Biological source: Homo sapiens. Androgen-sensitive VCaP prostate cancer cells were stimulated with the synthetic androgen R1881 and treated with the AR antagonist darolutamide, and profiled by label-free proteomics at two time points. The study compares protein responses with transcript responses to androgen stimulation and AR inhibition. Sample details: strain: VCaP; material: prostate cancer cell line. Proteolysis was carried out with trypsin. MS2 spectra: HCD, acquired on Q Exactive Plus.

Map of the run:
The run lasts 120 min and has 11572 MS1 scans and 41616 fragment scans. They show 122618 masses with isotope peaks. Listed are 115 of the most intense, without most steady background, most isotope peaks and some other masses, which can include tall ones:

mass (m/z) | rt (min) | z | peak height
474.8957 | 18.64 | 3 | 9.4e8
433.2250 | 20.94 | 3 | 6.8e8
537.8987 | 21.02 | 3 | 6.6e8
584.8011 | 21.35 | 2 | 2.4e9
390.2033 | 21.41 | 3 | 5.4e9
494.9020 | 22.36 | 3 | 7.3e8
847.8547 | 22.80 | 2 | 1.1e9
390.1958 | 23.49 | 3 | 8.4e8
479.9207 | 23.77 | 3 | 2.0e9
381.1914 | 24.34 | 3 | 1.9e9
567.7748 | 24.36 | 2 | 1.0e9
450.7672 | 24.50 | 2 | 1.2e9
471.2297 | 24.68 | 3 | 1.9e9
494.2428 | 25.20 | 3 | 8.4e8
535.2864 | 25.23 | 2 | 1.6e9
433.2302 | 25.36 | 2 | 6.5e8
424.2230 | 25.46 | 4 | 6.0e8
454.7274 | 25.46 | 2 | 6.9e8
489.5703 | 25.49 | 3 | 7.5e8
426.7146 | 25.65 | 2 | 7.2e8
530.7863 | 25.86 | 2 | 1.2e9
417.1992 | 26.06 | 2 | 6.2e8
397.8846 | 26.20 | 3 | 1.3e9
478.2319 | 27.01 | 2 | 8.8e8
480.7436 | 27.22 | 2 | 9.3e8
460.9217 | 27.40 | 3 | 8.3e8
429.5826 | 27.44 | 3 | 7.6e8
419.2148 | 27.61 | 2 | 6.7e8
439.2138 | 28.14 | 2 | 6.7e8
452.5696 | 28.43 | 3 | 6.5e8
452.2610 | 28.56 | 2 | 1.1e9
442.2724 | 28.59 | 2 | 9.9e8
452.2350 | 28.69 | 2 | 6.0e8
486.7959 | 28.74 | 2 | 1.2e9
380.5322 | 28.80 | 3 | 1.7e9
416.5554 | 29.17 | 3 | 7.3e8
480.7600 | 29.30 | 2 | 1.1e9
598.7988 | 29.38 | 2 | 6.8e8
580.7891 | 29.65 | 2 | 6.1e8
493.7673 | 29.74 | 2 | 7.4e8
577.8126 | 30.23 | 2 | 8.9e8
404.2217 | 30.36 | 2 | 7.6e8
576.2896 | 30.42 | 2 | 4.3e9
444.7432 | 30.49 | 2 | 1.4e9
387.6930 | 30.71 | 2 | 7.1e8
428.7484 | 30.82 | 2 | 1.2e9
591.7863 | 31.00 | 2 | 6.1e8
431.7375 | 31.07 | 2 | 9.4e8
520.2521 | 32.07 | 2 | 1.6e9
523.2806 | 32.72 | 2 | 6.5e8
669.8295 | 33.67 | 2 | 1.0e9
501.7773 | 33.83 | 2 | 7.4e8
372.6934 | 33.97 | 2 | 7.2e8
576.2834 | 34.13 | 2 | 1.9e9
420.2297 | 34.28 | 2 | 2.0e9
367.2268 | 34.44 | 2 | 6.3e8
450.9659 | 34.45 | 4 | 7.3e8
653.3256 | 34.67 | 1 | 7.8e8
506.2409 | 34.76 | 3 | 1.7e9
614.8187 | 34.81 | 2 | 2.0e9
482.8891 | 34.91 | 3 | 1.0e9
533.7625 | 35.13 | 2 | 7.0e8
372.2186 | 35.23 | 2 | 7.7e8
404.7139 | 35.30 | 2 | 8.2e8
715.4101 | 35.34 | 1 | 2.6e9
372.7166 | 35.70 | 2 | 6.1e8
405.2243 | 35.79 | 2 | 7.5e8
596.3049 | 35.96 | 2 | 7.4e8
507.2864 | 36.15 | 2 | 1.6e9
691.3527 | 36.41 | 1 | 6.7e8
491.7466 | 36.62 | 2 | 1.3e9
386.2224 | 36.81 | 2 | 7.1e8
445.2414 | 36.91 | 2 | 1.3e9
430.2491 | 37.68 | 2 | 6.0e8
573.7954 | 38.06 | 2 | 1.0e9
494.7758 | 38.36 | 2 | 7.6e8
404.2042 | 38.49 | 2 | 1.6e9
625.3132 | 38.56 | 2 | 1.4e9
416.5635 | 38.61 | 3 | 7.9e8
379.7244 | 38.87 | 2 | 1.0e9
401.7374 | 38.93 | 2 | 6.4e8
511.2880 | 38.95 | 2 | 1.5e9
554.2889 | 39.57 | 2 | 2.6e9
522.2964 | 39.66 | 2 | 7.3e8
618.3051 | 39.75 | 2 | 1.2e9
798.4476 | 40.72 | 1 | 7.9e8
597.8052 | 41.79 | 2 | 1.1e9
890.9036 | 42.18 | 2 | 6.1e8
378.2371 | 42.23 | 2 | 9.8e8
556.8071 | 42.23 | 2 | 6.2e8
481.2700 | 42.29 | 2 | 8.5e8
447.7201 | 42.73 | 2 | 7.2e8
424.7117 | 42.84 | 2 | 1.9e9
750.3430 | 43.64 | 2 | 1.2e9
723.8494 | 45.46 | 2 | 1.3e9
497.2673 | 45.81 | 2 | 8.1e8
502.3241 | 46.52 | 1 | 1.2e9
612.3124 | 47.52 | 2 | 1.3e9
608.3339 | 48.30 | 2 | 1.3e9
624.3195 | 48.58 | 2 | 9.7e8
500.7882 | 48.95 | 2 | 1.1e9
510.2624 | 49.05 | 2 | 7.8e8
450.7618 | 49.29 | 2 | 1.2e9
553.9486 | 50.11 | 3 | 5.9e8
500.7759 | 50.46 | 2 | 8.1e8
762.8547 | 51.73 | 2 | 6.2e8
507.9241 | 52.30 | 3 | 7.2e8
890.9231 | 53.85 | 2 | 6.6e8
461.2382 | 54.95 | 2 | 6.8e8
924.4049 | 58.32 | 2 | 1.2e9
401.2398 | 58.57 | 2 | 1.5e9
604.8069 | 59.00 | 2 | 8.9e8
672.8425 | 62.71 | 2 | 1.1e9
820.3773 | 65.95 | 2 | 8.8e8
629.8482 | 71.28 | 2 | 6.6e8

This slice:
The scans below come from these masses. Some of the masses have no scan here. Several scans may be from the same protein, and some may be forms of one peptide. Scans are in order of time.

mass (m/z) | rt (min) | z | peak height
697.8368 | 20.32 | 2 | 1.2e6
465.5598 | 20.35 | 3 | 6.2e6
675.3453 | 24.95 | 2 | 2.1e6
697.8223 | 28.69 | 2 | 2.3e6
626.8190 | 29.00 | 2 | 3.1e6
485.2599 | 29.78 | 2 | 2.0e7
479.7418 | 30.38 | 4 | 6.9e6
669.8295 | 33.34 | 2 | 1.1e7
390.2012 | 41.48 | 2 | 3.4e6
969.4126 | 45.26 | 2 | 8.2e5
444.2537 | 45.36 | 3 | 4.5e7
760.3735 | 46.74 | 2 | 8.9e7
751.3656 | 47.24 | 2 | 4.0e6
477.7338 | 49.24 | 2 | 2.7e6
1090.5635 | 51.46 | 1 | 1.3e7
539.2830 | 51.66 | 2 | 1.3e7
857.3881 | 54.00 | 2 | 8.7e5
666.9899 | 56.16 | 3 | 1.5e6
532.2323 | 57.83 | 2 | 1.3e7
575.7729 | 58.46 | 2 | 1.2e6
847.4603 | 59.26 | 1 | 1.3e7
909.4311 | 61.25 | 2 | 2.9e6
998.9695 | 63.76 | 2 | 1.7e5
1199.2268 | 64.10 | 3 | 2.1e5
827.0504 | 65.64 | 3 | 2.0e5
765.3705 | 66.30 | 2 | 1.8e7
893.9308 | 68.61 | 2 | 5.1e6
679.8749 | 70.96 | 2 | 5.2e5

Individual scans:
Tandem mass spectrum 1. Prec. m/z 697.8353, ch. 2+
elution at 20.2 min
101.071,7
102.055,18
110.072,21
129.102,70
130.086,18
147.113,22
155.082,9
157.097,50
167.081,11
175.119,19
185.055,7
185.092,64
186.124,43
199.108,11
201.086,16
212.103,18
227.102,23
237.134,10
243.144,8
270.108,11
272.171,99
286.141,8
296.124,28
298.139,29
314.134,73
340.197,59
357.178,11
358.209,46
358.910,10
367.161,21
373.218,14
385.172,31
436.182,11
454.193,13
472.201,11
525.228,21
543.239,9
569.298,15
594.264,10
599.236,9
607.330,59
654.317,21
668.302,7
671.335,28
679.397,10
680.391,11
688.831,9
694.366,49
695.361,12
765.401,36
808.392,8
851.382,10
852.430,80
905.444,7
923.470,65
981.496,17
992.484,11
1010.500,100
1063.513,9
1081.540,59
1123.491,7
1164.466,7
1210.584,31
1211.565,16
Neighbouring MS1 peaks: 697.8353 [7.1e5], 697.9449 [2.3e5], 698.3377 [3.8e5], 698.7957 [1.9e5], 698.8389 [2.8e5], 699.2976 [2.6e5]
Interpreted peaks: 175.119 [y1 +R] | 272.171 [y2 +P] | 373.218 [y3 +T] | 607.330 [y5 +PH] | 694.366 [y6 +S] | 765.401 [y7 +A] | 852.430 [y8 +S] | 923.470 [y9 +A] | 1010.500 [y10 +S] | 1081.540 [y11 +A] | 1210.584 [y12 +E] | 654.317 [y13++ +P] | 185.092 [b2 +SP] | 314.134 [b3 +E] | 385.172 [b4 +A] | 472.201 [b5 +S] | 543.239 [b6 +A] | 1123.491 [b12] | 905.444 [y9-H2O] | 992.484 [y10-H2O] | 1063.513 [y11-H2O] | 167.081 [b2-H2O] | 296.124 [b3-H2O] | 367.161 [b4-H2O] | 454.193 [b5-H2O] | 525.228 [b6-H2O] | 157.097 [a2] | 286.141 [a3] | 357.178 [a4] | 688.831 [parent-H2O++] | 199.108 [internal-TP] | 201.086 [internal-EA] | 227.102 [internal-PE] | 298.139 [internal-PEA] | 102.055 [imm. E] | 110.072 [imm. H]
Sequences that fit:
1. SPEASASASPHTPR (confidence 99%)

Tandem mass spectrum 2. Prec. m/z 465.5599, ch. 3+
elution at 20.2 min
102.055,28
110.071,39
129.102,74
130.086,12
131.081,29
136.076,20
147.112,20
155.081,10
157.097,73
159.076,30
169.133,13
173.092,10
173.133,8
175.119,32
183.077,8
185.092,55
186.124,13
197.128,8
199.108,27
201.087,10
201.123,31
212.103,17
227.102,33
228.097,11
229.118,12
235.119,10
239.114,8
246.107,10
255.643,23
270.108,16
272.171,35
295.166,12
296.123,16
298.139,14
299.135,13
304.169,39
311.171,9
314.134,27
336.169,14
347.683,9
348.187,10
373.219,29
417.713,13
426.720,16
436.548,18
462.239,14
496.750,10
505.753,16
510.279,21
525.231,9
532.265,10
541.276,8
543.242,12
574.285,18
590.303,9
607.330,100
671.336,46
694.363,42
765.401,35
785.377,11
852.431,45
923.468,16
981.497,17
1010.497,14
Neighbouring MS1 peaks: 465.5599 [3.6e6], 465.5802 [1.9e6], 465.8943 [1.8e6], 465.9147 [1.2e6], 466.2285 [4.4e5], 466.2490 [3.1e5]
Same neutral mass as scan 1, at another charge and at about the same time. The peaks in common include scan 1's y2, y3, y5, y6, y7, y8, y9 and y10.
Interpreted peaks: 175.119 [y1 +R] | 272.171 [y2 +P] | 373.219 [y3 +T] | 510.279 [y4 +H] | 255.643 [y4++] | 607.330 [y5 +P] | 304.169 [y5++] | 694.363 [y6 +S] | 347.683 [y6++] | 765.401 [y7 +A] | 852.431 [y8 +S] | 426.720 [y8++] | 923.468 [y9 +A] | 462.239 [y9++] | 1010.497 [y10 +S] | 505.753 [y10++] | 541.276 [y11++ +A] | 436.548 [y13+++ +PE] | 185.092 [b2 +SP] | 314.134 [b3 +E] | 543.242 [b6 +ASA] | 590.303 [y5-NH3] | 295.166 [y5-H2O++] | 417.713 [y8-H2O++] | 496.750 [y10-H2O++] | 532.265 [y11-H2O++] | 296.123 [b3-H2O] | 525.231 [b6-H2O] | 157.097 [a2] | 131.081 [internal-AS-CO] | 159.076 [internal-AS] | 173.092 [internal-EA-CO] | 183.077 [internal-EA-H2O] | 199.108 [internal-TP] | 201.087 [internal-EA] | 227.102 [internal-PE] | 228.097 [internal-SAS-H2O] | 235.119 [internal-PH] | 239.114 [internal-HT] | 246.107 [internal-SAS] | 298.139 [internal-PEA] | 102.055 [imm. E] | 110.071 [imm. H]
Sequences that fit:
1. SPEASASASPHTPR (confidence 99%)
Further peaks fit a co-eluting peptide: VEGKPVNPPESNK (3+, m/z 465.58): 147.112 [y1] | 229.118 [b2] | 348.187 [y3] | 574.285 [y5] | 671.336 [y6] | 785.377 [y7] | 981.497 [y9]

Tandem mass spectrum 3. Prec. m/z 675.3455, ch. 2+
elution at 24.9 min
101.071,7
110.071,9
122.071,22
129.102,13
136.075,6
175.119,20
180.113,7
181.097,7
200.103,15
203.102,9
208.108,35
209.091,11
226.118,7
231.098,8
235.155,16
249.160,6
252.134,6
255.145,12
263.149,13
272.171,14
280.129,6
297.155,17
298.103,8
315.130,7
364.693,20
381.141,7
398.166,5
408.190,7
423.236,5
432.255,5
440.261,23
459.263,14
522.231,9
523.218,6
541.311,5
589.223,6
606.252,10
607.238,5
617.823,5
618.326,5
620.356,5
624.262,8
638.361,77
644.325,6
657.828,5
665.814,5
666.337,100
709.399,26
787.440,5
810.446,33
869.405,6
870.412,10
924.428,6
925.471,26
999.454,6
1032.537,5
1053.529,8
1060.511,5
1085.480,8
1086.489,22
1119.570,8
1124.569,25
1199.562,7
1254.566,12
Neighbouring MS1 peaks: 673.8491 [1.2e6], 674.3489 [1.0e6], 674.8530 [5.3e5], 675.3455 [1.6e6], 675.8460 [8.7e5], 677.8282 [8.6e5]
Interpreted peaks: 175.119 [y1 +R] | 272.171 [y2 +P] | 440.261 [y4 +PA] | 541.311 [y5 +T] | 638.361 [y6 +P] | 709.399 [y7 +A] | 810.446 [y8 +T] | 925.471 [y9 +D] | 1053.529 [y10 +Q] | 1124.569 [y11 +A] | 226.118 [b2 +QP] | 297.155 [b3 +A] | 255.145 [y2-NH3] | 423.236 [y4-NH3] | 620.356 [y6-H2O] | 208.108 [b2-H2O] | 209.091 [b2-NH3] | 280.129 [b3-NH3] | 408.190 [b4-NH3] | 522.231 [b5-H2O] | 523.218 [b5-NH3] | 624.262 [b6-NH3] | 1060.511 [b11-H2O] | 101.071 [a1] | 666.337 [parent-H2O++] | 200.103 [internal-AQ] | 315.130 [internal-AQD]
Sequences that fit:
1. QPAQDTAPTPAPR (confidence 99%)

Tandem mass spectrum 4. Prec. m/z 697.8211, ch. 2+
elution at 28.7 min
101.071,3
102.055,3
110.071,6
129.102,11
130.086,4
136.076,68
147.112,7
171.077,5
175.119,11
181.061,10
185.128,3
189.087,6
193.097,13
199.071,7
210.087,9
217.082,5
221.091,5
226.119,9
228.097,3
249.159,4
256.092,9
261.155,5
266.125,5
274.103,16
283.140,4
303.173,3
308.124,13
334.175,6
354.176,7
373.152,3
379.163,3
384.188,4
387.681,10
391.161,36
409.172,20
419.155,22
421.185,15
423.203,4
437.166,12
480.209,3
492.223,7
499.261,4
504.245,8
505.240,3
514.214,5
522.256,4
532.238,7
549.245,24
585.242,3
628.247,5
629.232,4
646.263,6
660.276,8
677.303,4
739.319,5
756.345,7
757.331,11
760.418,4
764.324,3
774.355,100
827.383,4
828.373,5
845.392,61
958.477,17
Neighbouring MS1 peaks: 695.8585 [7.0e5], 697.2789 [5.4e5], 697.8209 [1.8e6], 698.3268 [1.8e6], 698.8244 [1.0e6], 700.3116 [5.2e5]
Interpreted peaks: 147.112 [y1 +K] | 261.155 [y2 +N] | 421.185 [y3 +C(cam)] | 492.223 [y4 +A] | 549.245 [y5 +G] | 677.303 [y6 +Q] | 774.355 [y7 +P] | 387.681 [y7++] | 845.392 [y8 +A] | 423.203 [y8++] | 958.477 [y9 +I] | 217.082 [b2 +ES] | 274.103 [b3 +G] | 437.166 [b4 +Y] | 129.102 [y1-H2O] | 130.086 [y1-NH3] | 660.276 [y6-NH3] | 757.331 [y7-NH3] | 199.071 [b2-H2O] | 256.092 [b3-H2O] | 419.155 [b4-H2O] | 532.238 [b5-H2O] | 102.055 [a1] | 189.087 [a2] | 409.172 [a4] | 185.128 [internal-IA] | 193.097 [internal-GY-CO] | 221.091 [internal-GY] | 226.119 [internal-PQ] | 283.140 [internal-PQG] | 308.124 [internal-SGY] | 334.175 [internal-GYI] | 354.176 [internal-APQG] | 628.247 [internal-PQGAC(cam)N] | 101.071 [imm. Q] | 136.076 [imm. Y]
Sequences that fit:
1. ESGYIAPQGAC(cam)NK (confidence 99%)

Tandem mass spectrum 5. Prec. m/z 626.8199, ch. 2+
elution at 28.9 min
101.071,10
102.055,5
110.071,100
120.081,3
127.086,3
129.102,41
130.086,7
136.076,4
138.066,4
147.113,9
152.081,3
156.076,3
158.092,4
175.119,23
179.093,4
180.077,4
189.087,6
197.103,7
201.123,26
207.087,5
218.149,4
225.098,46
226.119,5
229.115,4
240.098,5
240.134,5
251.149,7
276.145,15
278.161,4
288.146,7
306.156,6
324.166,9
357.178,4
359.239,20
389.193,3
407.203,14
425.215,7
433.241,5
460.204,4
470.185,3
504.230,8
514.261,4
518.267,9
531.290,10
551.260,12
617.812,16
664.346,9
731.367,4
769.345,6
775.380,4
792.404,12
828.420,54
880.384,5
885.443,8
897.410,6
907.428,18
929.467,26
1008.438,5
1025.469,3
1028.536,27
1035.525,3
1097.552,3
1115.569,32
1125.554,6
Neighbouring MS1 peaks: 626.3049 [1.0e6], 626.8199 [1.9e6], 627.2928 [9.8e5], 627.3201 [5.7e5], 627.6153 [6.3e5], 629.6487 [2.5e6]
Interpreted peaks: 175.119 [y1 +R] | 359.239 [y3 +LA] | 531.290 [y5 +GD] | 731.367 [y7 +AE] | 828.420 [y8 +P] | 929.467 [y9 +T] | 1028.536 [y10 +V] | 1115.569 [y11 +S] | 225.098 [b2 +HS] | 324.166 [b3 +V] | 425.215 [b4 +T] | 158.092 [y1-NH3] | 514.261 [y5-NH3] | 1097.552 [y11-H2O] | 207.087 [b2-H2O] | 306.156 [b3-H2O] | 407.203 [b4-H2O] | 197.103 [a2] | 617.812 [parent-H2O++] | 201.123 [internal-VT] | 357.178 [internal-GDLA] | 470.185 [internal-PAEGD] | 102.055 [imm. E] | 110.071 [imm. H]
Sequences that fit:
1. HSVTPAEGDLAR (confidence 99%)

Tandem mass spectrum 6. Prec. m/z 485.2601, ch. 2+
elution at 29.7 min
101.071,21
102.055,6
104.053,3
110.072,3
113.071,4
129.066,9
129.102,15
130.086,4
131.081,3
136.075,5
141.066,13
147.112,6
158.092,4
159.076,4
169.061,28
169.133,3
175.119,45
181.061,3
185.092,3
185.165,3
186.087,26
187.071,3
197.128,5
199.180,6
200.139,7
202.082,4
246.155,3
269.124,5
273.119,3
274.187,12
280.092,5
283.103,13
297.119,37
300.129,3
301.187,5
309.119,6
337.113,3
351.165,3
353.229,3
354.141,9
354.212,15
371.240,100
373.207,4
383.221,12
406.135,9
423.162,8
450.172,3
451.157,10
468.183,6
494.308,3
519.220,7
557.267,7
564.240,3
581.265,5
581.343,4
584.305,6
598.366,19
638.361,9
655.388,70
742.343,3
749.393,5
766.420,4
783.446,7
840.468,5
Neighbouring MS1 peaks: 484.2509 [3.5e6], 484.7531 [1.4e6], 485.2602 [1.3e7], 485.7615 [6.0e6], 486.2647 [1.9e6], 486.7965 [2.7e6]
Interpreted peaks: 175.119 [y1 +R] | 274.187 [y2 +V] | 371.240 [y3 +P] | 598.366 [y5 +NL] | 655.388 [y6 +G] | 783.446 [y7 +Q] | 840.468 [y8 +G] | 187.071 [b2 +EG] | 158.092 [y1-NH3] | 353.229 [y3-H2O] | 354.212 [y3-NH3] | 581.343 [y5-NH3] | 638.361 [y6-NH3] | 766.420 [y7-NH3] | 169.061 [b2-H2O] | 297.119 [b3-H2O] | 354.141 [b4-H2O] | 468.183 [b5-H2O] | 581.265 [b6-H2O] | 102.055 [a1] | 159.076 [a2] | 169.133 [internal-PV-CO] | 186.087 [internal-GQ] | 197.128 [internal-PV] | 300.129 [internal-QGN] | 101.071 [imm. Q]
Sequences that fit:
1. EGQGNLPVR (confidence 99%)

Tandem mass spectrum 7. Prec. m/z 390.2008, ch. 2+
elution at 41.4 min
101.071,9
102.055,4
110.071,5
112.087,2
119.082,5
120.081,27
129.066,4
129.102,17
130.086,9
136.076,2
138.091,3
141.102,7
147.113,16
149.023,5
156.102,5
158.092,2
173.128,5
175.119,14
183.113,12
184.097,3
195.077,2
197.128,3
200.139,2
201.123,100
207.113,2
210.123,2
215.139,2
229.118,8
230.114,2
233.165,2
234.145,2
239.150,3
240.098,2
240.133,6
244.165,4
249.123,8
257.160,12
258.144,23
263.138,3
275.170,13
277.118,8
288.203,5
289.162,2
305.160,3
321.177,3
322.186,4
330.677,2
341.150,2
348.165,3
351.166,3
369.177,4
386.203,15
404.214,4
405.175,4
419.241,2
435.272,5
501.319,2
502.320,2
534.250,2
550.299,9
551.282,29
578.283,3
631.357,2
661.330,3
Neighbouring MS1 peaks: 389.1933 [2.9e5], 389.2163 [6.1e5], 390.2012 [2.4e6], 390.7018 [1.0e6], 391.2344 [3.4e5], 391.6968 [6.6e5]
Interpreted peaks: 147.113 [y1 +K] | 258.144 [b3 +TGV] | 129.102 [y1-H2O] | 130.086 [y1-NH3] | 277.118 [y2-NH3] | 405.175 [y3-H2O] | 661.330 [y6-NH3] | 330.677 [y6-H2O++] | 240.133 [b3-H2O] | 102.055 [imm. E]
Sequences that fit:
1. TGVVEM(ox)K (confidence 40%)
2. another sequence or form (confidence 60%)

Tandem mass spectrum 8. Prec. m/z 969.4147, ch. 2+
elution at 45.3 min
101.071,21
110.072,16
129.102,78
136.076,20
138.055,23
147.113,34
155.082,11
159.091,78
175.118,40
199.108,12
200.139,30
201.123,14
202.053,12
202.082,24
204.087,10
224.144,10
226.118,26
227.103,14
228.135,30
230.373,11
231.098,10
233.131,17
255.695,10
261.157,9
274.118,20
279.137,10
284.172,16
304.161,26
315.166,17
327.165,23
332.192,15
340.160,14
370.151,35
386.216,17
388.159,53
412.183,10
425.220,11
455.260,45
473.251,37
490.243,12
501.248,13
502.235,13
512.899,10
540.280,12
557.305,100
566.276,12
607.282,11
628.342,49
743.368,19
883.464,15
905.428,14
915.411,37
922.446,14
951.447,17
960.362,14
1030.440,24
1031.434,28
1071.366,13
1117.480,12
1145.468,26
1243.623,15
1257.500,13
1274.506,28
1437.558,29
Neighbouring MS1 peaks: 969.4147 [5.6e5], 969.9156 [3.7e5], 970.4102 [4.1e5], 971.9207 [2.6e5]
Interpreted peaks: 147.113 [y1 +K] | 332.192 [y3 +NA] | 557.305 [y5 +PQ] | 628.342 [y6 +A] | 743.368 [y7 +D] | 915.411 [y9 +GD] | 1030.440 [y10 +N(deam)] | 1145.468 [y11 +D] | 1274.506 [y12 +E] | 1437.558 [y13 +Y] | 274.118 [b2 +WS] | 388.159 [b3 +N] | 501.248 [b4 +I] | 129.102 [y1-H2O] | 200.139 [y2-H2O] | 201.123 [y2-NH3] | 315.166 [y3-NH3] | 540.280 [y5-NH3] | 1257.500 [y12-NH3] | 370.151 [b3-H2O] | 473.251 [a4] | 202.082 [internal-SN] | 226.118 [internal-PQ] | 228.135 [internal-NI] | 340.160 [internal-PQN] | 412.183 [internal-DAPQ] | 101.071 [imm. Q] | 136.076 [imm. Y] | 159.091 [imm. W]
Sequences that fit:
1. WSNIYEDN(deam)GDDAPQNAK (confidence 99%)

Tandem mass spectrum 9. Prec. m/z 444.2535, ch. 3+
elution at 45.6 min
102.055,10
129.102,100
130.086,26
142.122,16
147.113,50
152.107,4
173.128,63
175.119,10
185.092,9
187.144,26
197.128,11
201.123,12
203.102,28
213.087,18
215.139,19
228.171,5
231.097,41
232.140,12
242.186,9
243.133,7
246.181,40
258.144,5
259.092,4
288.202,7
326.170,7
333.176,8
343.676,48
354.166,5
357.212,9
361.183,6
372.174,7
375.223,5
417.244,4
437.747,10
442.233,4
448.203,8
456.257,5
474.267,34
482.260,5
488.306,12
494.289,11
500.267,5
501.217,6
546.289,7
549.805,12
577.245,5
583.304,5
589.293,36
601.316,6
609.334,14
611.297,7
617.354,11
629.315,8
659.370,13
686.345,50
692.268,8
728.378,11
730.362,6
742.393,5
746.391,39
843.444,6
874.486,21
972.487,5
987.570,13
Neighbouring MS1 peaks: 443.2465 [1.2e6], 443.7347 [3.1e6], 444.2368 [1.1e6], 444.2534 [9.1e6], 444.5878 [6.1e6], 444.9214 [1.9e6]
Interpreted peaks: 147.113 [y1 +K] | 246.181 [y2 +V] | 375.223 [y3 +E] | 488.306 [y4 +I] | 617.354 [y5 +E] | 746.391 [y6 +E] | 874.486 [y7 +K] | 437.747 [y7++] | 987.570 [y8 +L] | 494.289 [y8++] | 609.334 [y10++ +TE] | 215.139 [b2 +IT] | 843.444 [b7] | 129.102 [y1-H2O] | 130.086 [y1-NH3] | 228.171 [y2-H2O] | 357.212 [y3-H2O] | 728.378 [y6-H2O] | 549.805 [y9-H2O++] | 197.128 [b2-H2O] | 326.170 [b3-H2O] | 187.144 [a2] | 354.166 [internal-EEI-H2O] | 372.174 [internal-EEI] | 500.267 [internal-ELKE] | 501.217 [internal-EEIE] | 102.055 [imm. E]
Sequences that fit:
1. ITELKEEIEVK (confidence 99%)

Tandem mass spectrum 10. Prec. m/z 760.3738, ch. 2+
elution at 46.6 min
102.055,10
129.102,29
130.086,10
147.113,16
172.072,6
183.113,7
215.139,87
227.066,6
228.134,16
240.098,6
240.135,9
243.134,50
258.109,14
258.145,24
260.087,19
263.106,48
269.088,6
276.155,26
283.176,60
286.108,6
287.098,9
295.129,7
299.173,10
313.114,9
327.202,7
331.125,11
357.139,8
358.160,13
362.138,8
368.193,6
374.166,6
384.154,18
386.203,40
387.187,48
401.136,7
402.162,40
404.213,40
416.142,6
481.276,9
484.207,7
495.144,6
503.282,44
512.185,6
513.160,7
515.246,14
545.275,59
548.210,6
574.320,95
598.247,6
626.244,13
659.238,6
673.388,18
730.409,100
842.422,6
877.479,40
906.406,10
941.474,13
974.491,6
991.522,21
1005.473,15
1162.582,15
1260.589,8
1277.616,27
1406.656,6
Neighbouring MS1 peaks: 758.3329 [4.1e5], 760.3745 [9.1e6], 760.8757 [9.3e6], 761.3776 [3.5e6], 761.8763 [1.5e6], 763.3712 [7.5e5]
Interpreted peaks: 147.113 [y1 +K] | 276.155 [y2 +E] | 404.213 [y3 +Q] | 503.282 [y4 +V] | 574.320 [y5 +A] | 673.388 [y6 +V] | 730.409 [y7 +G] | 877.479 [y8 +F] | 991.522 [y9 +N] | 1162.582 [y11 +GN] | 1277.616 [y12 +D] | 1406.656 [y13 +E] | 243.134 [b2 +IE] | 358.160 [b3 +D] | 129.102 [y1-H2O] | 130.086 [y1-NH3] | 258.145 [y2-H2O] | 386.203 [y3-H2O] | 387.187 [y3-NH3] | 974.491 [y9-NH3] | 1260.589 [y12-NH3] | 626.244 [b6-NH3] | 215.139 [a2] | 172.072 [internal-GN] | 228.134 [internal-VQ] | 240.098 [internal-QE-H2O] | 258.109 [internal-QE] | 287.098 [internal-DGN] | 299.173 [internal-AVQ] | 327.202 [internal-GVAV] | 416.142 [internal-EDGN] | 102.055 [imm. E]
Sequences that fit:
1. IEDGNNFGVAVQEK (confidence 99%)

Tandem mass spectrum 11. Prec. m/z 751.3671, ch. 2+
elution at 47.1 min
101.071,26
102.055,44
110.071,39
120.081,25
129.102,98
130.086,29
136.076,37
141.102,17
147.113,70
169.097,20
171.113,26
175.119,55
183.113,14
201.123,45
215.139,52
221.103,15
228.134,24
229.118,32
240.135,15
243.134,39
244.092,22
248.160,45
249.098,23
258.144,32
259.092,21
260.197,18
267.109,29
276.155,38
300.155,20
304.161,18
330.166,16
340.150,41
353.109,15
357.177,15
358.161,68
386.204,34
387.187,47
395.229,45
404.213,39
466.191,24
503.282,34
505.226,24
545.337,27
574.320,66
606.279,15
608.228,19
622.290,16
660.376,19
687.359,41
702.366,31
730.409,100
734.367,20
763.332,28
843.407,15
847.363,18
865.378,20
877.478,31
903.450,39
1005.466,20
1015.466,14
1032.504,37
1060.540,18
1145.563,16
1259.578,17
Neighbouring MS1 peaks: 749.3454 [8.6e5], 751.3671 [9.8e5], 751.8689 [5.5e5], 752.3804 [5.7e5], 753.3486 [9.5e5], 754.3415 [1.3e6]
Against scan 10, the neutral mass is about 18.01 Da lighter. Recurring here: that scan's b2, y1, y2, y3, y4, y5, y7 and y8. Shifted by that mass: that scan's b3 to 340.150.
Interpreted peaks: 147.113 [y1 +K] | 276.155 [y2 +E] | 404.213 [y3 +Q] | 503.282 [y4 +V] | 574.320 [y5 +A] | 730.409 [y7 +GV] | 877.478 [y8 +F] | 243.134 [b2 +IE] | 340.150 [b3 +D(-h2o)] | 129.102 [y1-H2O] | 130.086 [y1-NH3] | 258.144 [y2-H2O] | 386.204 [y3-H2O] | 387.187 [y3-NH3] | 1145.563 [y11-NH3] | 608.228 [b6-NH3] | 215.139 [a2] | 228.134 [internal-GVA] | 357.177 [internal-VQE] | 101.071 [imm. Q] | 102.055 [imm. E] | 120.081 [imm. F]
Sequences that fit:
1. IED(-h2o)GNNFGVAVQEK (confidence 85%)
2. another sequence or form (confidence 15%)

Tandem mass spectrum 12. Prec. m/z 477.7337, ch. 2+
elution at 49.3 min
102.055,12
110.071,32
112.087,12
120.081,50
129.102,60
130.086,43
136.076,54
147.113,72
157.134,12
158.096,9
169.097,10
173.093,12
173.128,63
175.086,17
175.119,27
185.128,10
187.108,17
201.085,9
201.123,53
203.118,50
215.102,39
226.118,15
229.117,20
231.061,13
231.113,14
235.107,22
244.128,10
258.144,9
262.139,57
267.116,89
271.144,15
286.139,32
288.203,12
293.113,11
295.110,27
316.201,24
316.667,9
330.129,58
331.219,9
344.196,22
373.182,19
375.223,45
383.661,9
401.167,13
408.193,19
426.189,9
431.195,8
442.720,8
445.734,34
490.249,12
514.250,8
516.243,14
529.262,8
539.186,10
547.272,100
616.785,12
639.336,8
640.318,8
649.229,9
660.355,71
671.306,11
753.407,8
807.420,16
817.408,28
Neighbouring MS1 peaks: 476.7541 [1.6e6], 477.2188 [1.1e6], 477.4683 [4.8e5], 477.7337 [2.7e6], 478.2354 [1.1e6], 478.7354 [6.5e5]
Interpreted peaks: 147.113 [y1 +K] | 262.139 [y2 +D] | 375.223 [y3 +L] | 490.249 [y4 +D] | 547.272 [y5 +G] | 660.355 [y6 +I] | 807.420 [y7 +F] | 295.110 [b2 +M(ox)F] | 408.193 [b3 +I] | 129.102 [y1-H2O] | 130.086 [y1-NH3] | 244.128 [y2-H2O] | 529.262 [y5-H2O] | 231.113 [b2-CH4SO] | 344.196 [b3-CH4SO] | 516.243 [b5-CH4SO] | 267.116 [a2] | 445.734 [parent-CH4SO++] | 286.139 [internal-IGD] | 401.167 [internal-GDLD] | 120.081 [imm. F]
Sequences that fit:
1. M(ox)FIGDLDK (confidence 99%)

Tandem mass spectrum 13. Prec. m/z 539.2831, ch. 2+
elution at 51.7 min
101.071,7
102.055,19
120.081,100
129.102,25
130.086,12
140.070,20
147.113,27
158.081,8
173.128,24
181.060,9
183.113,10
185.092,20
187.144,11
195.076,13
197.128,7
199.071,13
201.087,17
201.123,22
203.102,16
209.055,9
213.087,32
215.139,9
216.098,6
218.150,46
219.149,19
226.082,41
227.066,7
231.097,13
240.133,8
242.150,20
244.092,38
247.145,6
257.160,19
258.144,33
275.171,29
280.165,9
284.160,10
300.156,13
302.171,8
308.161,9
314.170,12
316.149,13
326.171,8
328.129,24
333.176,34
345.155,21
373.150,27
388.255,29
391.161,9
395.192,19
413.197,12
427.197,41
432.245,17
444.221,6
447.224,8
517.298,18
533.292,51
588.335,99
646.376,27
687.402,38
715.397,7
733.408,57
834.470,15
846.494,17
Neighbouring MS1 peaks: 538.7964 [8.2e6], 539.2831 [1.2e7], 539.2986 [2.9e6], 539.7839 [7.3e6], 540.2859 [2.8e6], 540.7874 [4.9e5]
Interpreted peaks: 147.113 [y1 +K] | 275.171 [y2 +Q] | 388.255 [y3 +I] | 517.298 [y4 +E] | 588.335 [y5 +A] | 687.402 [y6 +V] | 834.470 [y7 +F] | 244.092 [b2 +EN] | 391.161 [b3 +F] | 129.102 [y1-H2O] | 130.086 [y1-NH3] | 257.160 [y2-H2O] | 258.144 [y2-NH3] | 226.082 [b2-H2O] | 227.066 [b2-NH3] | 373.150 [b3-H2O] | 102.055 [a1] | 216.098 [a2] | 300.156 [internal-VAE] | 314.170 [internal-AEI] | 447.224 [internal-FVAE] | 101.071 [imm. Q] | 120.081 [imm. F]
Sequences that fit:
1. ENFVAEIQK (confidence 99%)
Further peaks fit a co-eluting peptide: ETLSLTVDAK (2+, m/z 538.80): 218.150 [y2] | 231.097 [b2] | 333.176 [y3] | 432.245 [y4] | 533.292 [y5] | 646.376 [y6] | 733.408 [y7] | 846.494 [y8]

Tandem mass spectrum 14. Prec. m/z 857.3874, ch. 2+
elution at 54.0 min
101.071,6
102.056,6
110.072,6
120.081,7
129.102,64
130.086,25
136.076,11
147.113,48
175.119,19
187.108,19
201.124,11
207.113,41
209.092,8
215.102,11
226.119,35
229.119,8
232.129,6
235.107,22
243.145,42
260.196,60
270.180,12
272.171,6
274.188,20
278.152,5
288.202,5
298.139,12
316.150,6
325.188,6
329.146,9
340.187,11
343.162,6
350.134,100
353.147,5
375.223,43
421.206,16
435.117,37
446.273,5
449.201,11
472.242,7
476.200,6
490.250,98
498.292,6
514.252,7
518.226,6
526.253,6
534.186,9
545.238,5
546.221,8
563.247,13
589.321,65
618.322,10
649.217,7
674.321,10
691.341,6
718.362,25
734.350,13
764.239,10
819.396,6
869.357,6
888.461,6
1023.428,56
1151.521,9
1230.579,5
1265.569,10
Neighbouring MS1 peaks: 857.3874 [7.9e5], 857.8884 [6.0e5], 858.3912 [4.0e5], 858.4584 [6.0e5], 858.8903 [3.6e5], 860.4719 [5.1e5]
Interpreted peaks: 147.113 [y1 +K] | 260.196 [y2 +L] | 375.223 [y3 +D] | 490.250 [y4 +D] | 589.321 [y5 +V] | 718.362 [y6 +E] | 869.357 [y7 +C(triox)] | 1023.428 [y9 +PG] | 1151.521 [y10 +K] | 1265.569 [y11 +N] | 235.107 [b2 +SF] | 350.134 [b3 +D] | 449.201 [b4 +V] | 563.247 [b5 +N] | 691.341 [b6 +K] | 129.102 [y1-H2O] | 130.086 [y1-NH3] | 472.242 [y4-H2O] | 545.238 [b5-H2O] | 546.221 [b5-NH3] | 674.321 [b6-NH3] | 207.113 [a2] | 421.206 [a4] | 187.108 [internal-DV-CO] | 201.124 [internal-EV-CO] | 215.102 [internal-DV] | 229.119 [internal-EV] | 243.145 [internal-NK] | 329.146 [internal-DVN] | 435.117 [internal-PGC(triox)E] | 534.186 [internal-PGC(triox)EV] | 649.217 [internal-PGC(triox)EVD] | 102.056 [imm. E] | 120.081 [imm. F]
Sequences that fit:
1. SFDVNKPGC(triox)EVDDLK (confidence 90%)

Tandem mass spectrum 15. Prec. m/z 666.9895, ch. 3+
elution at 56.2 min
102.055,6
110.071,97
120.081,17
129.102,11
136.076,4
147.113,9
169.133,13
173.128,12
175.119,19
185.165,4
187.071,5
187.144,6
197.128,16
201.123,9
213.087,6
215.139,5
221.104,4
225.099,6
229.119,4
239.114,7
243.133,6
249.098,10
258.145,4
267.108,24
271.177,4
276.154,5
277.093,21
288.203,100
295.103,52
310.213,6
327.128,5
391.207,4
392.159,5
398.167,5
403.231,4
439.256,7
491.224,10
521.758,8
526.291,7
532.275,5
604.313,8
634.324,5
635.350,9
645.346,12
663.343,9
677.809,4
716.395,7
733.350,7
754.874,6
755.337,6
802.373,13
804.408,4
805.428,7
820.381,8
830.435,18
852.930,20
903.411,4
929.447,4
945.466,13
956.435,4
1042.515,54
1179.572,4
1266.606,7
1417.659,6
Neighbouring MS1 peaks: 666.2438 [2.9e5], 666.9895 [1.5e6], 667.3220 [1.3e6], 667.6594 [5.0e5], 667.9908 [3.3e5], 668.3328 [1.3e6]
Interpreted peaks: 175.119 [y1 +R] | 288.203 [y2 +L] | 403.231 [y3 +D] | 532.275 [y4 +E] | 716.395 [y6 +AL] | 830.435 [y7 +N] | 945.466 [y8 +D] | 1042.515 [y9 +P] | 521.758 [y9++] | 1179.572 [y10 +H] | 1266.606 [y11 +S] | 754.874 [y13++ +IE] | 804.408 [y14++ +V] | 852.930 [y15++ +P] | 295.103 [b2 +(fo)-EH] | 392.159 [b3 +P] | 491.224 [b4 +V] | 604.313 [b5 +I] | 733.350 [b6 +E] | 820.381 [b7 +S] | 677.809 [b12++] | 271.177 [y2-NH3] | 277.093 [b2-H2O] | 802.373 [b7-H2O] | 267.108 [a2] | 169.133 [internal-PV-CO] | 197.128 [internal-PV] | 201.123 [internal-DL-CO] | 213.087 [internal-PD] | 215.139 [internal-IE-CO] | 225.099 [internal-SH] | 229.119 [internal-DL] | 243.133 [internal-IE] | 310.213 [internal-PVI] | 327.128 [internal-PDN] | 398.167 [internal-PDNA] | 439.256 [internal-PVIE] | 526.291 [internal-PVIES] | 663.343 [internal-PVIESH] | 102.055 [imm. E] | 110.071 [imm. H]
Sequences that fit:
1. (fo)-EHPVIESHPDNALEDLR (confidence 85%)
2. another sequence or form (confidence 15%)

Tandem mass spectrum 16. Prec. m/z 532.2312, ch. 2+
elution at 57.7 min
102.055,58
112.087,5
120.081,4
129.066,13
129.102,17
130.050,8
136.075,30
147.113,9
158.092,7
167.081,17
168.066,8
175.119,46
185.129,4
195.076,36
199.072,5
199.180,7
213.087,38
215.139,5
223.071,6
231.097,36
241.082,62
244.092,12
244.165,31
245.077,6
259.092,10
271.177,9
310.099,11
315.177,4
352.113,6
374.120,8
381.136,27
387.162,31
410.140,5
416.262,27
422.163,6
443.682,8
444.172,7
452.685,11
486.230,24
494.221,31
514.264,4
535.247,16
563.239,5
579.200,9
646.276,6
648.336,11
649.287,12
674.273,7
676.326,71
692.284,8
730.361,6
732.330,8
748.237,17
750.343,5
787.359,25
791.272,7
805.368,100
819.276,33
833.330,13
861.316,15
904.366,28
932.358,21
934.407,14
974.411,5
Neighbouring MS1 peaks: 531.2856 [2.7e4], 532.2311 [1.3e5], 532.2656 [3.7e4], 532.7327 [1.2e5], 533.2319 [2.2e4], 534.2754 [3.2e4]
Interpreted peaks: 175.119 [y1 +R] | 676.326 [y5] | 805.368 [y6 +E] | 934.407 [y7 +E] | 259.092 [b2 +EE] | 158.092 [y1-NH3] | 787.359 [y6-H2O] | 241.082 [b2-H2O] | 102.055 [a1] | 231.097 [a2] | 374.120 [internal-EED] | 112.087 [imm. R-NH3]
Sequences that fit:
1. EEEDEKER (confidence 65%)
2. another sequence or form (confidence 35%)

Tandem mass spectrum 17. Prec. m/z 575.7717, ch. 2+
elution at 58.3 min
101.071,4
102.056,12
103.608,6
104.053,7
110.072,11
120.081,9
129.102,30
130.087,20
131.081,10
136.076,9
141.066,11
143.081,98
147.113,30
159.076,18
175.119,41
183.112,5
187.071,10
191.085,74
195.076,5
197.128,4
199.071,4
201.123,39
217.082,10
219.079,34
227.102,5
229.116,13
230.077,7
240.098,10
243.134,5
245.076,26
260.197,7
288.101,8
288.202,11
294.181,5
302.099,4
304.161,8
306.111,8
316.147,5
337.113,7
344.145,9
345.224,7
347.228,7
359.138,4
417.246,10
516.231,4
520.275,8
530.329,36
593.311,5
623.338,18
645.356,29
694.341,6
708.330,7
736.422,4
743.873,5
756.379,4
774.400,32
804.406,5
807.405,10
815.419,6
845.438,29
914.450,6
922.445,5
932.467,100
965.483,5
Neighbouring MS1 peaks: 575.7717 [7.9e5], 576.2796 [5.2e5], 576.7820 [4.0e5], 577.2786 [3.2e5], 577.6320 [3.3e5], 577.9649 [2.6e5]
Interpreted peaks: 175.119 [y1 +R] | 304.161 [y2 +E] | 417.246 [y3 +L] | 530.329 [y4 +L] | 645.356 [y5 +D] | 774.400 [y6 +E] | 845.438 [y7 +A] | 932.467 [y8 +S] | 219.079 [b2 +SM] | 306.111 [b3 +S] | 914.450 [y8-H2O] | 288.101 [b3-H2O] | 359.138 [b4-H2O] | 191.085 [a2] | 131.081 [internal-SA-CO] | 141.066 [internal-SA-H2O] | 159.076 [internal-SA] | 217.082 [internal-ED-CO] | 243.134 [internal-LE] | 245.076 [internal-ED] | 102.056 [imm. E] | 104.053 [imm. M]
Sequences that fit:
1. SMSAEDLLER (confidence 90%)
Further peaks fit a co-eluting peptide: DIDISSPEFK (2+, m/z 575.79): 147.113 [y1] | 229.116 [b2] | 294.181 [y2] | 344.145 [b3] | 520.275 [y4] | 694.341 [y6] | 922.445 [y8]

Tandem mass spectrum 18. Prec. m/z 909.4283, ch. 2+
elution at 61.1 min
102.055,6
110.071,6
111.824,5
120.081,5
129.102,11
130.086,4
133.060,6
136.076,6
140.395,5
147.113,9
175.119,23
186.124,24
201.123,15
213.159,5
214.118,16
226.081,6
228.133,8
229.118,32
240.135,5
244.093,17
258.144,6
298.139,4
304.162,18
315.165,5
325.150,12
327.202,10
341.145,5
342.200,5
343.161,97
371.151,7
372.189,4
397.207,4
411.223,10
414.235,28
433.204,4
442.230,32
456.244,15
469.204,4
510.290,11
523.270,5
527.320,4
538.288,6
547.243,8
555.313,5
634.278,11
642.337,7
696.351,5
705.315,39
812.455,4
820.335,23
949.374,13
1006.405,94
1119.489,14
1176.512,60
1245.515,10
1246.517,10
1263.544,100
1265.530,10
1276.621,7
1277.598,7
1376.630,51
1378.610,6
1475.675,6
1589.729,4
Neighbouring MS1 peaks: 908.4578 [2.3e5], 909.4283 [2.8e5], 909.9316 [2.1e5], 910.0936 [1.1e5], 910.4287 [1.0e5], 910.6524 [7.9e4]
Interpreted peaks: 175.119 [y1 +R] | 304.162 [y2 +E] | 433.204 [y3 +E] | 547.243 [y4 +N] | 634.278 [y5 +S] | 705.315 [y6 +A] | 820.335 [y7 +D] | 1006.405 [y9 +GE] | 1119.489 [y10 +L] | 1176.512 [y11 +G] | 1263.544 [y12 +S] | 1376.630 [y13 +L] | 1589.729 [y15 +NV] | 229.118 [b2 +VE] | 343.161 [b3 +N] | 442.230 [b4 +V] | 555.313 [b5 +L] | 812.455 [b8 +SGL] | 1246.517 [y12-NH3] | 325.150 [b3-H2O] | 538.288 [b5-NH3] | 201.123 [a2] | 315.165 [a3] | 414.235 [a4] | 527.320 [a5] | 186.124 [internal-NV-CO] | 213.159 [internal-VL] | 214.118 [internal-NV] | 226.081 [internal-EN-H2O] | 228.133 [internal-GLG] | 240.135 [internal-LSG-H2O] | 244.093 [internal-EN] | 258.144 [internal-LSG] | 327.202 [internal-NVL] | 456.244 [internal-ENVL] | 102.055 [imm. E]
Sequences that fit:
1. VENVLSGLGEDASNEER (confidence 99%)

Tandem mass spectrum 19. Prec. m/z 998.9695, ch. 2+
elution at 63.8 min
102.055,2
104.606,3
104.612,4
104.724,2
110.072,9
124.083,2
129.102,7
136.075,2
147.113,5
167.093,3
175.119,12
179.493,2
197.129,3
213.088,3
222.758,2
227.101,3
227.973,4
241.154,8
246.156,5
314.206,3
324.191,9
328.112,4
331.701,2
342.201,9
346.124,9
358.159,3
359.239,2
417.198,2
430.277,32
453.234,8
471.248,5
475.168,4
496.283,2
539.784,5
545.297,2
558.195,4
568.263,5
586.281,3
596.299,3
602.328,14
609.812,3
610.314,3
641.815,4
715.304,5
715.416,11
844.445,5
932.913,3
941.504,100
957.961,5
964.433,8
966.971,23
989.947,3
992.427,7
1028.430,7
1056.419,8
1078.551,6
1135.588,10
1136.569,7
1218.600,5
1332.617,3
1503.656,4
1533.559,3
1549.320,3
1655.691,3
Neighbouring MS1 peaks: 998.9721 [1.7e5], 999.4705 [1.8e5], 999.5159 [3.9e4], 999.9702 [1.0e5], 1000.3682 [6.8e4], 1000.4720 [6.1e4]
Interpreted peaks: 175.119 [y1 +R] | 246.156 [y2 +A] | 359.239 [y3 +I] | 430.277 [y4 +A] | 545.297 [y5 +D] | 602.328 [y6 +G] | 715.416 [y7 +I] | 844.445 [y8 +E] | 941.504 [y9 +P] | 1078.551 [y10 +H] | 539.784 [y10++] | 1135.588 [y11 +G] | 641.815 [y12++ +M(ox)] | 241.154 [b2 +(fo)-VL] | 342.201 [b3 +T] | 471.248 [b4 +E] | 586.281 [b5 +D] | 715.304 [b6 +E] | 1056.419 [b9 +M(ox)GH] | 609.812 [y12-CH4SO++] | 324.191 [b3-H2O] | 453.234 [b4-H2O] | 568.263 [b5-H2O] | 992.427 [b9-CH4SO] | 1503.656 [b14-CH4SO] | 314.206 [a3] | 1028.430 [a9] | 966.971 [parent-CH4SO++] | 989.947 [parent-H2O++] | 227.101 [internal-PE] | 328.112 [internal-TED-H2O] | 346.124 [internal-TED] | 475.168 [internal-TEDE] | 102.055 [imm. E] | 110.072 [imm. H] | 610.314 [y12-CH4SO++ isotope]
Sequences that fit:
1. (fo)-VLTEDEM(ox)GHPEIGDAIAR (confidence 90%)

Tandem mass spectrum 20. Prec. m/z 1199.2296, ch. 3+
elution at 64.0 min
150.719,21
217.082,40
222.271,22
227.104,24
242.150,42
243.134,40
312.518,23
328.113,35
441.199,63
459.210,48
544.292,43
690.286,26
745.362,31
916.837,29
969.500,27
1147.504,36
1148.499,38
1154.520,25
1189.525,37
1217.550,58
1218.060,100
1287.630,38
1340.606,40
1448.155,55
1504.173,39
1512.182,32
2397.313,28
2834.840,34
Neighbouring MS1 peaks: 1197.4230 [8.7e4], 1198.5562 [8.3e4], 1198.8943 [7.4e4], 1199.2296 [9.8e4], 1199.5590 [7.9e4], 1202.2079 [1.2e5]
Interpreted peaks: 1147.504 [y11] | 745.362 [y14++ +SRV] | 1189.525 [y22++] | 1218.060 [y23++ +G] | 1448.155 [y27++] | 1512.182 [y28++ +Q] | 243.134 [b2 +IE] | 459.210 [b4 +DT] | 1217.550 [b11] | 441.199 [b4-H2O] | 217.082 [internal-DT] | 227.104 [internal-PE] | 242.150 [internal-IQ] | 1148.499 [y11 isotope]
Sequences that fit:
1. IEDTIQSEMLGTQ(deam)ETEVEASRVPESEAEGTEAK selected as M+1 (confidence 85%)
2. IEDTIQSEMLGTQETEVEASRVPESEAEGTEAK selected as M+2 (confidence 5%)
A deamidated peptide is hard to tell from a heavier isotope of the unmodified one.

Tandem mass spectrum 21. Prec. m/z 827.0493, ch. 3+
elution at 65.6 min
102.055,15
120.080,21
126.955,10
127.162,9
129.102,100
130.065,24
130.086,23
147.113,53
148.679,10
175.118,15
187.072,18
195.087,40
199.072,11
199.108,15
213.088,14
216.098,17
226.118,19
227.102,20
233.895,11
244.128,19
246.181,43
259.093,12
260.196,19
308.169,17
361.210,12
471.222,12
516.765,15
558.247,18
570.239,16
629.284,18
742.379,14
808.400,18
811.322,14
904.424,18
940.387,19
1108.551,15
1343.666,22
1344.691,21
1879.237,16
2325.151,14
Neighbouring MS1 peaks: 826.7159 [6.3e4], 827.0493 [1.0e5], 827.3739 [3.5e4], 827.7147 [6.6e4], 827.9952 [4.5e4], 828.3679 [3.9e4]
Interpreted peaks: no assignments
Sequences that fit: unknown

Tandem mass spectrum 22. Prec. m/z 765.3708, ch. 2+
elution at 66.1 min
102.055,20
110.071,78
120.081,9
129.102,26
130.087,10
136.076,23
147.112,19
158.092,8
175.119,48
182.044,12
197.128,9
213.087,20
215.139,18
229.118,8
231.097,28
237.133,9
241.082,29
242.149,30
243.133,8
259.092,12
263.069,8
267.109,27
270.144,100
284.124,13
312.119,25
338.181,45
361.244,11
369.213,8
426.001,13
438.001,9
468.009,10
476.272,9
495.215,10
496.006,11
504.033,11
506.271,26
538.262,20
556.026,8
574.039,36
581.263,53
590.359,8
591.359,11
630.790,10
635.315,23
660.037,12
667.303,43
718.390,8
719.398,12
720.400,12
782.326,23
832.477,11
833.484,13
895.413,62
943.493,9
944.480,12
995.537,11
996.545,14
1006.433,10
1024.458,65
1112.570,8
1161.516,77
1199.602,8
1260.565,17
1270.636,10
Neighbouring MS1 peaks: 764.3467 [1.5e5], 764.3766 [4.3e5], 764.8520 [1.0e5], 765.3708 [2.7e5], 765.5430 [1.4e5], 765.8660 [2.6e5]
Interpreted peaks: 175.119 [y1 +R] | 338.181 [y2 +Y] | 538.262 [y4 +AE] | 667.303 [y5 +E] | 782.326 [y6 +D] | 895.413 [y7 +L] | 1024.458 [y8 +E] | 1161.516 [y9 +H] | 581.263 [y9++] | 630.790 [y10++ +V] | 270.144 [b2 +(fo)-QL] | 369.213 [b3 +V] | 506.271 [b4 +H] | 635.315 [b5 +E] | 158.092 [y1-NH3] | 242.149 [a2] | 215.139 [internal-EL-CO] | 229.118 [internal-LD] | 237.133 [internal-VH] | 243.133 [internal-EL] | 267.109 [internal-HE] | 102.055 [imm. E] | 110.071 [imm. H] | 136.076 [imm. Y]
Sequences that fit:
1. (fo)-QLVHELDEAEYR (confidence 85%)
2. another sequence or form (confidence 15%)

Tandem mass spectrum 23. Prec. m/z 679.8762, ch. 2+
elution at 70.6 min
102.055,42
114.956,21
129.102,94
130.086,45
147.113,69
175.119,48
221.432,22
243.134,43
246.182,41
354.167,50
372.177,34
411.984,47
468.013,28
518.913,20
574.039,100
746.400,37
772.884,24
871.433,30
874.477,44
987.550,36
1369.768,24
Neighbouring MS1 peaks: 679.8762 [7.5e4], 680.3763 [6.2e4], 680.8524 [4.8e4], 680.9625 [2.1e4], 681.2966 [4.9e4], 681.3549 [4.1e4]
Relative to scan 9, the neutral mass is about 28.00 Da heavier. Shared peaks include scan 9's y1, y2, y6 and y7. Moved by the same mass: scan 9's b2 to 243.134, b7 to 871.433.
Interpreted peaks: 147.113 [y1 +K] | 246.182 [y2 +V] | 746.400 [y6] | 874.477 [y7 +K] | 243.134 [b2 +(fo)-IT] | 372.177 [b3 +E] | 871.433 [b7] | 129.102 [y1-H2O] | 130.086 [y1-NH3] | 354.167 [b3-H2O] | 102.055 [imm. E]
Sequences that fit:
1. (fo)-ITELKEEIEVK (confidence 85%)
2. another sequence or form (confidence 15%)

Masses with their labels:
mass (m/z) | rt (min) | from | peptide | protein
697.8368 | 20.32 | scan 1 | SPEASASASPHTPR | SHROOM3
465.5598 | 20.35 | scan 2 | SPEASASASPHTPR | SHROOM3
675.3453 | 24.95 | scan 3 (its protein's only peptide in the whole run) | QPAQDTAPTPAPR | EHBP1L1 (rests on one peptide)
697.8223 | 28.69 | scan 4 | ESGYIAPQGAC(cam)NK | SHROOM3
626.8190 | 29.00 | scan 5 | HSVTPAEGDLAR | SHROOM3
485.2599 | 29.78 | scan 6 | EGQGNLPVR | NAE1
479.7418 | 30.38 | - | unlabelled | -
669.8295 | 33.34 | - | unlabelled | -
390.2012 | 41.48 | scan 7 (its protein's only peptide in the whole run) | TGVVEM(ox)K (only a guess) | NFIL3, if the peptide is right (rests on one peptide)
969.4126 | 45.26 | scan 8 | WSNIYEDN(deam)GDDAPQNAK | C1orf52
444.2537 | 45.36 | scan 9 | ITELKEEIEVK | PFDN4
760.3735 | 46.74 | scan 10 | IEDGNNFGVAVQEK | PSME1
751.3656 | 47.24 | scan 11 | IED(-h2o)GNNFGVAVQEK | PSME1
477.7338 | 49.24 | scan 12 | M(ox)FIGDLDK | SHROOM3 (or a close relative)
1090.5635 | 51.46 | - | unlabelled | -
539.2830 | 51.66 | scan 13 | ENFVAEIQK | HARS2
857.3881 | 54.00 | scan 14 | SFDVNKPGC(triox)EVDDLK | EIF2S3 (or a close relative)
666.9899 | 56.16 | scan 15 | (fo)-EHPVIESHPDNALEDLR | NAE1
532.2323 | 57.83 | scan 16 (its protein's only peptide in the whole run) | EEEDEKER (uncertain) | MFAP3L, if the peptide is right (rests on one peptide)
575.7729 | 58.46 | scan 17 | SMSAEDLLER | SHROOM3
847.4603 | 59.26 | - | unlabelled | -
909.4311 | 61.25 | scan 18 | VENVLSGLGEDASNEER | SHROOM3
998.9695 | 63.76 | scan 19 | (fo)-VLTEDEM(ox)GHPEIGDAIAR | FDPS
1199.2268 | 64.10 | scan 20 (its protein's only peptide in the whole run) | IEDTIQSEMLGTQ(deam)ETEVEASRVPESEAEGTEAK selected as M+1 | EHBP1L1 (rests on one peptide)
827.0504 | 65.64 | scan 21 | unlabelled | -
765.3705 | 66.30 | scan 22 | (fo)-QLVHELDEAEYR | PSME1
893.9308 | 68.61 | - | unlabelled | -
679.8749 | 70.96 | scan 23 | (fo)-ITELKEEIEVK | PFDN4

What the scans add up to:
- Scans 1, 2, 4, 5, 12, 17 and 18: 6 peptides of Protein Shroom3 (SHROOM3, Q8TF72). These scans cover residues 498-510, 970-983, 986-997, 1219-1228, 1836-1843 and 1858-1874 of its 1996 residues. 1 of the peptides could also come from a close relative.
- Scans 3 and 20: 2 peptides of EH domain-binding protein 1-like protein 1 (EHBP1L1, Q8N3D4). These scans cover residues 293-305 and 690-722 of its 1523 residues.
- Scans 6 and 15: 2 peptides of NEDD8-activating enzyme E1 regulatory subunit (NAE1, Q13564). These scans cover residues 168-184 and 318-326 of its 534 residues.
- Scans 10, 11 and 22: 2 peptides of Proteasome activator complex subunit 1 (PSME1, Q06323). These scans cover residues 142-155 and 199-210 of its 249 residues.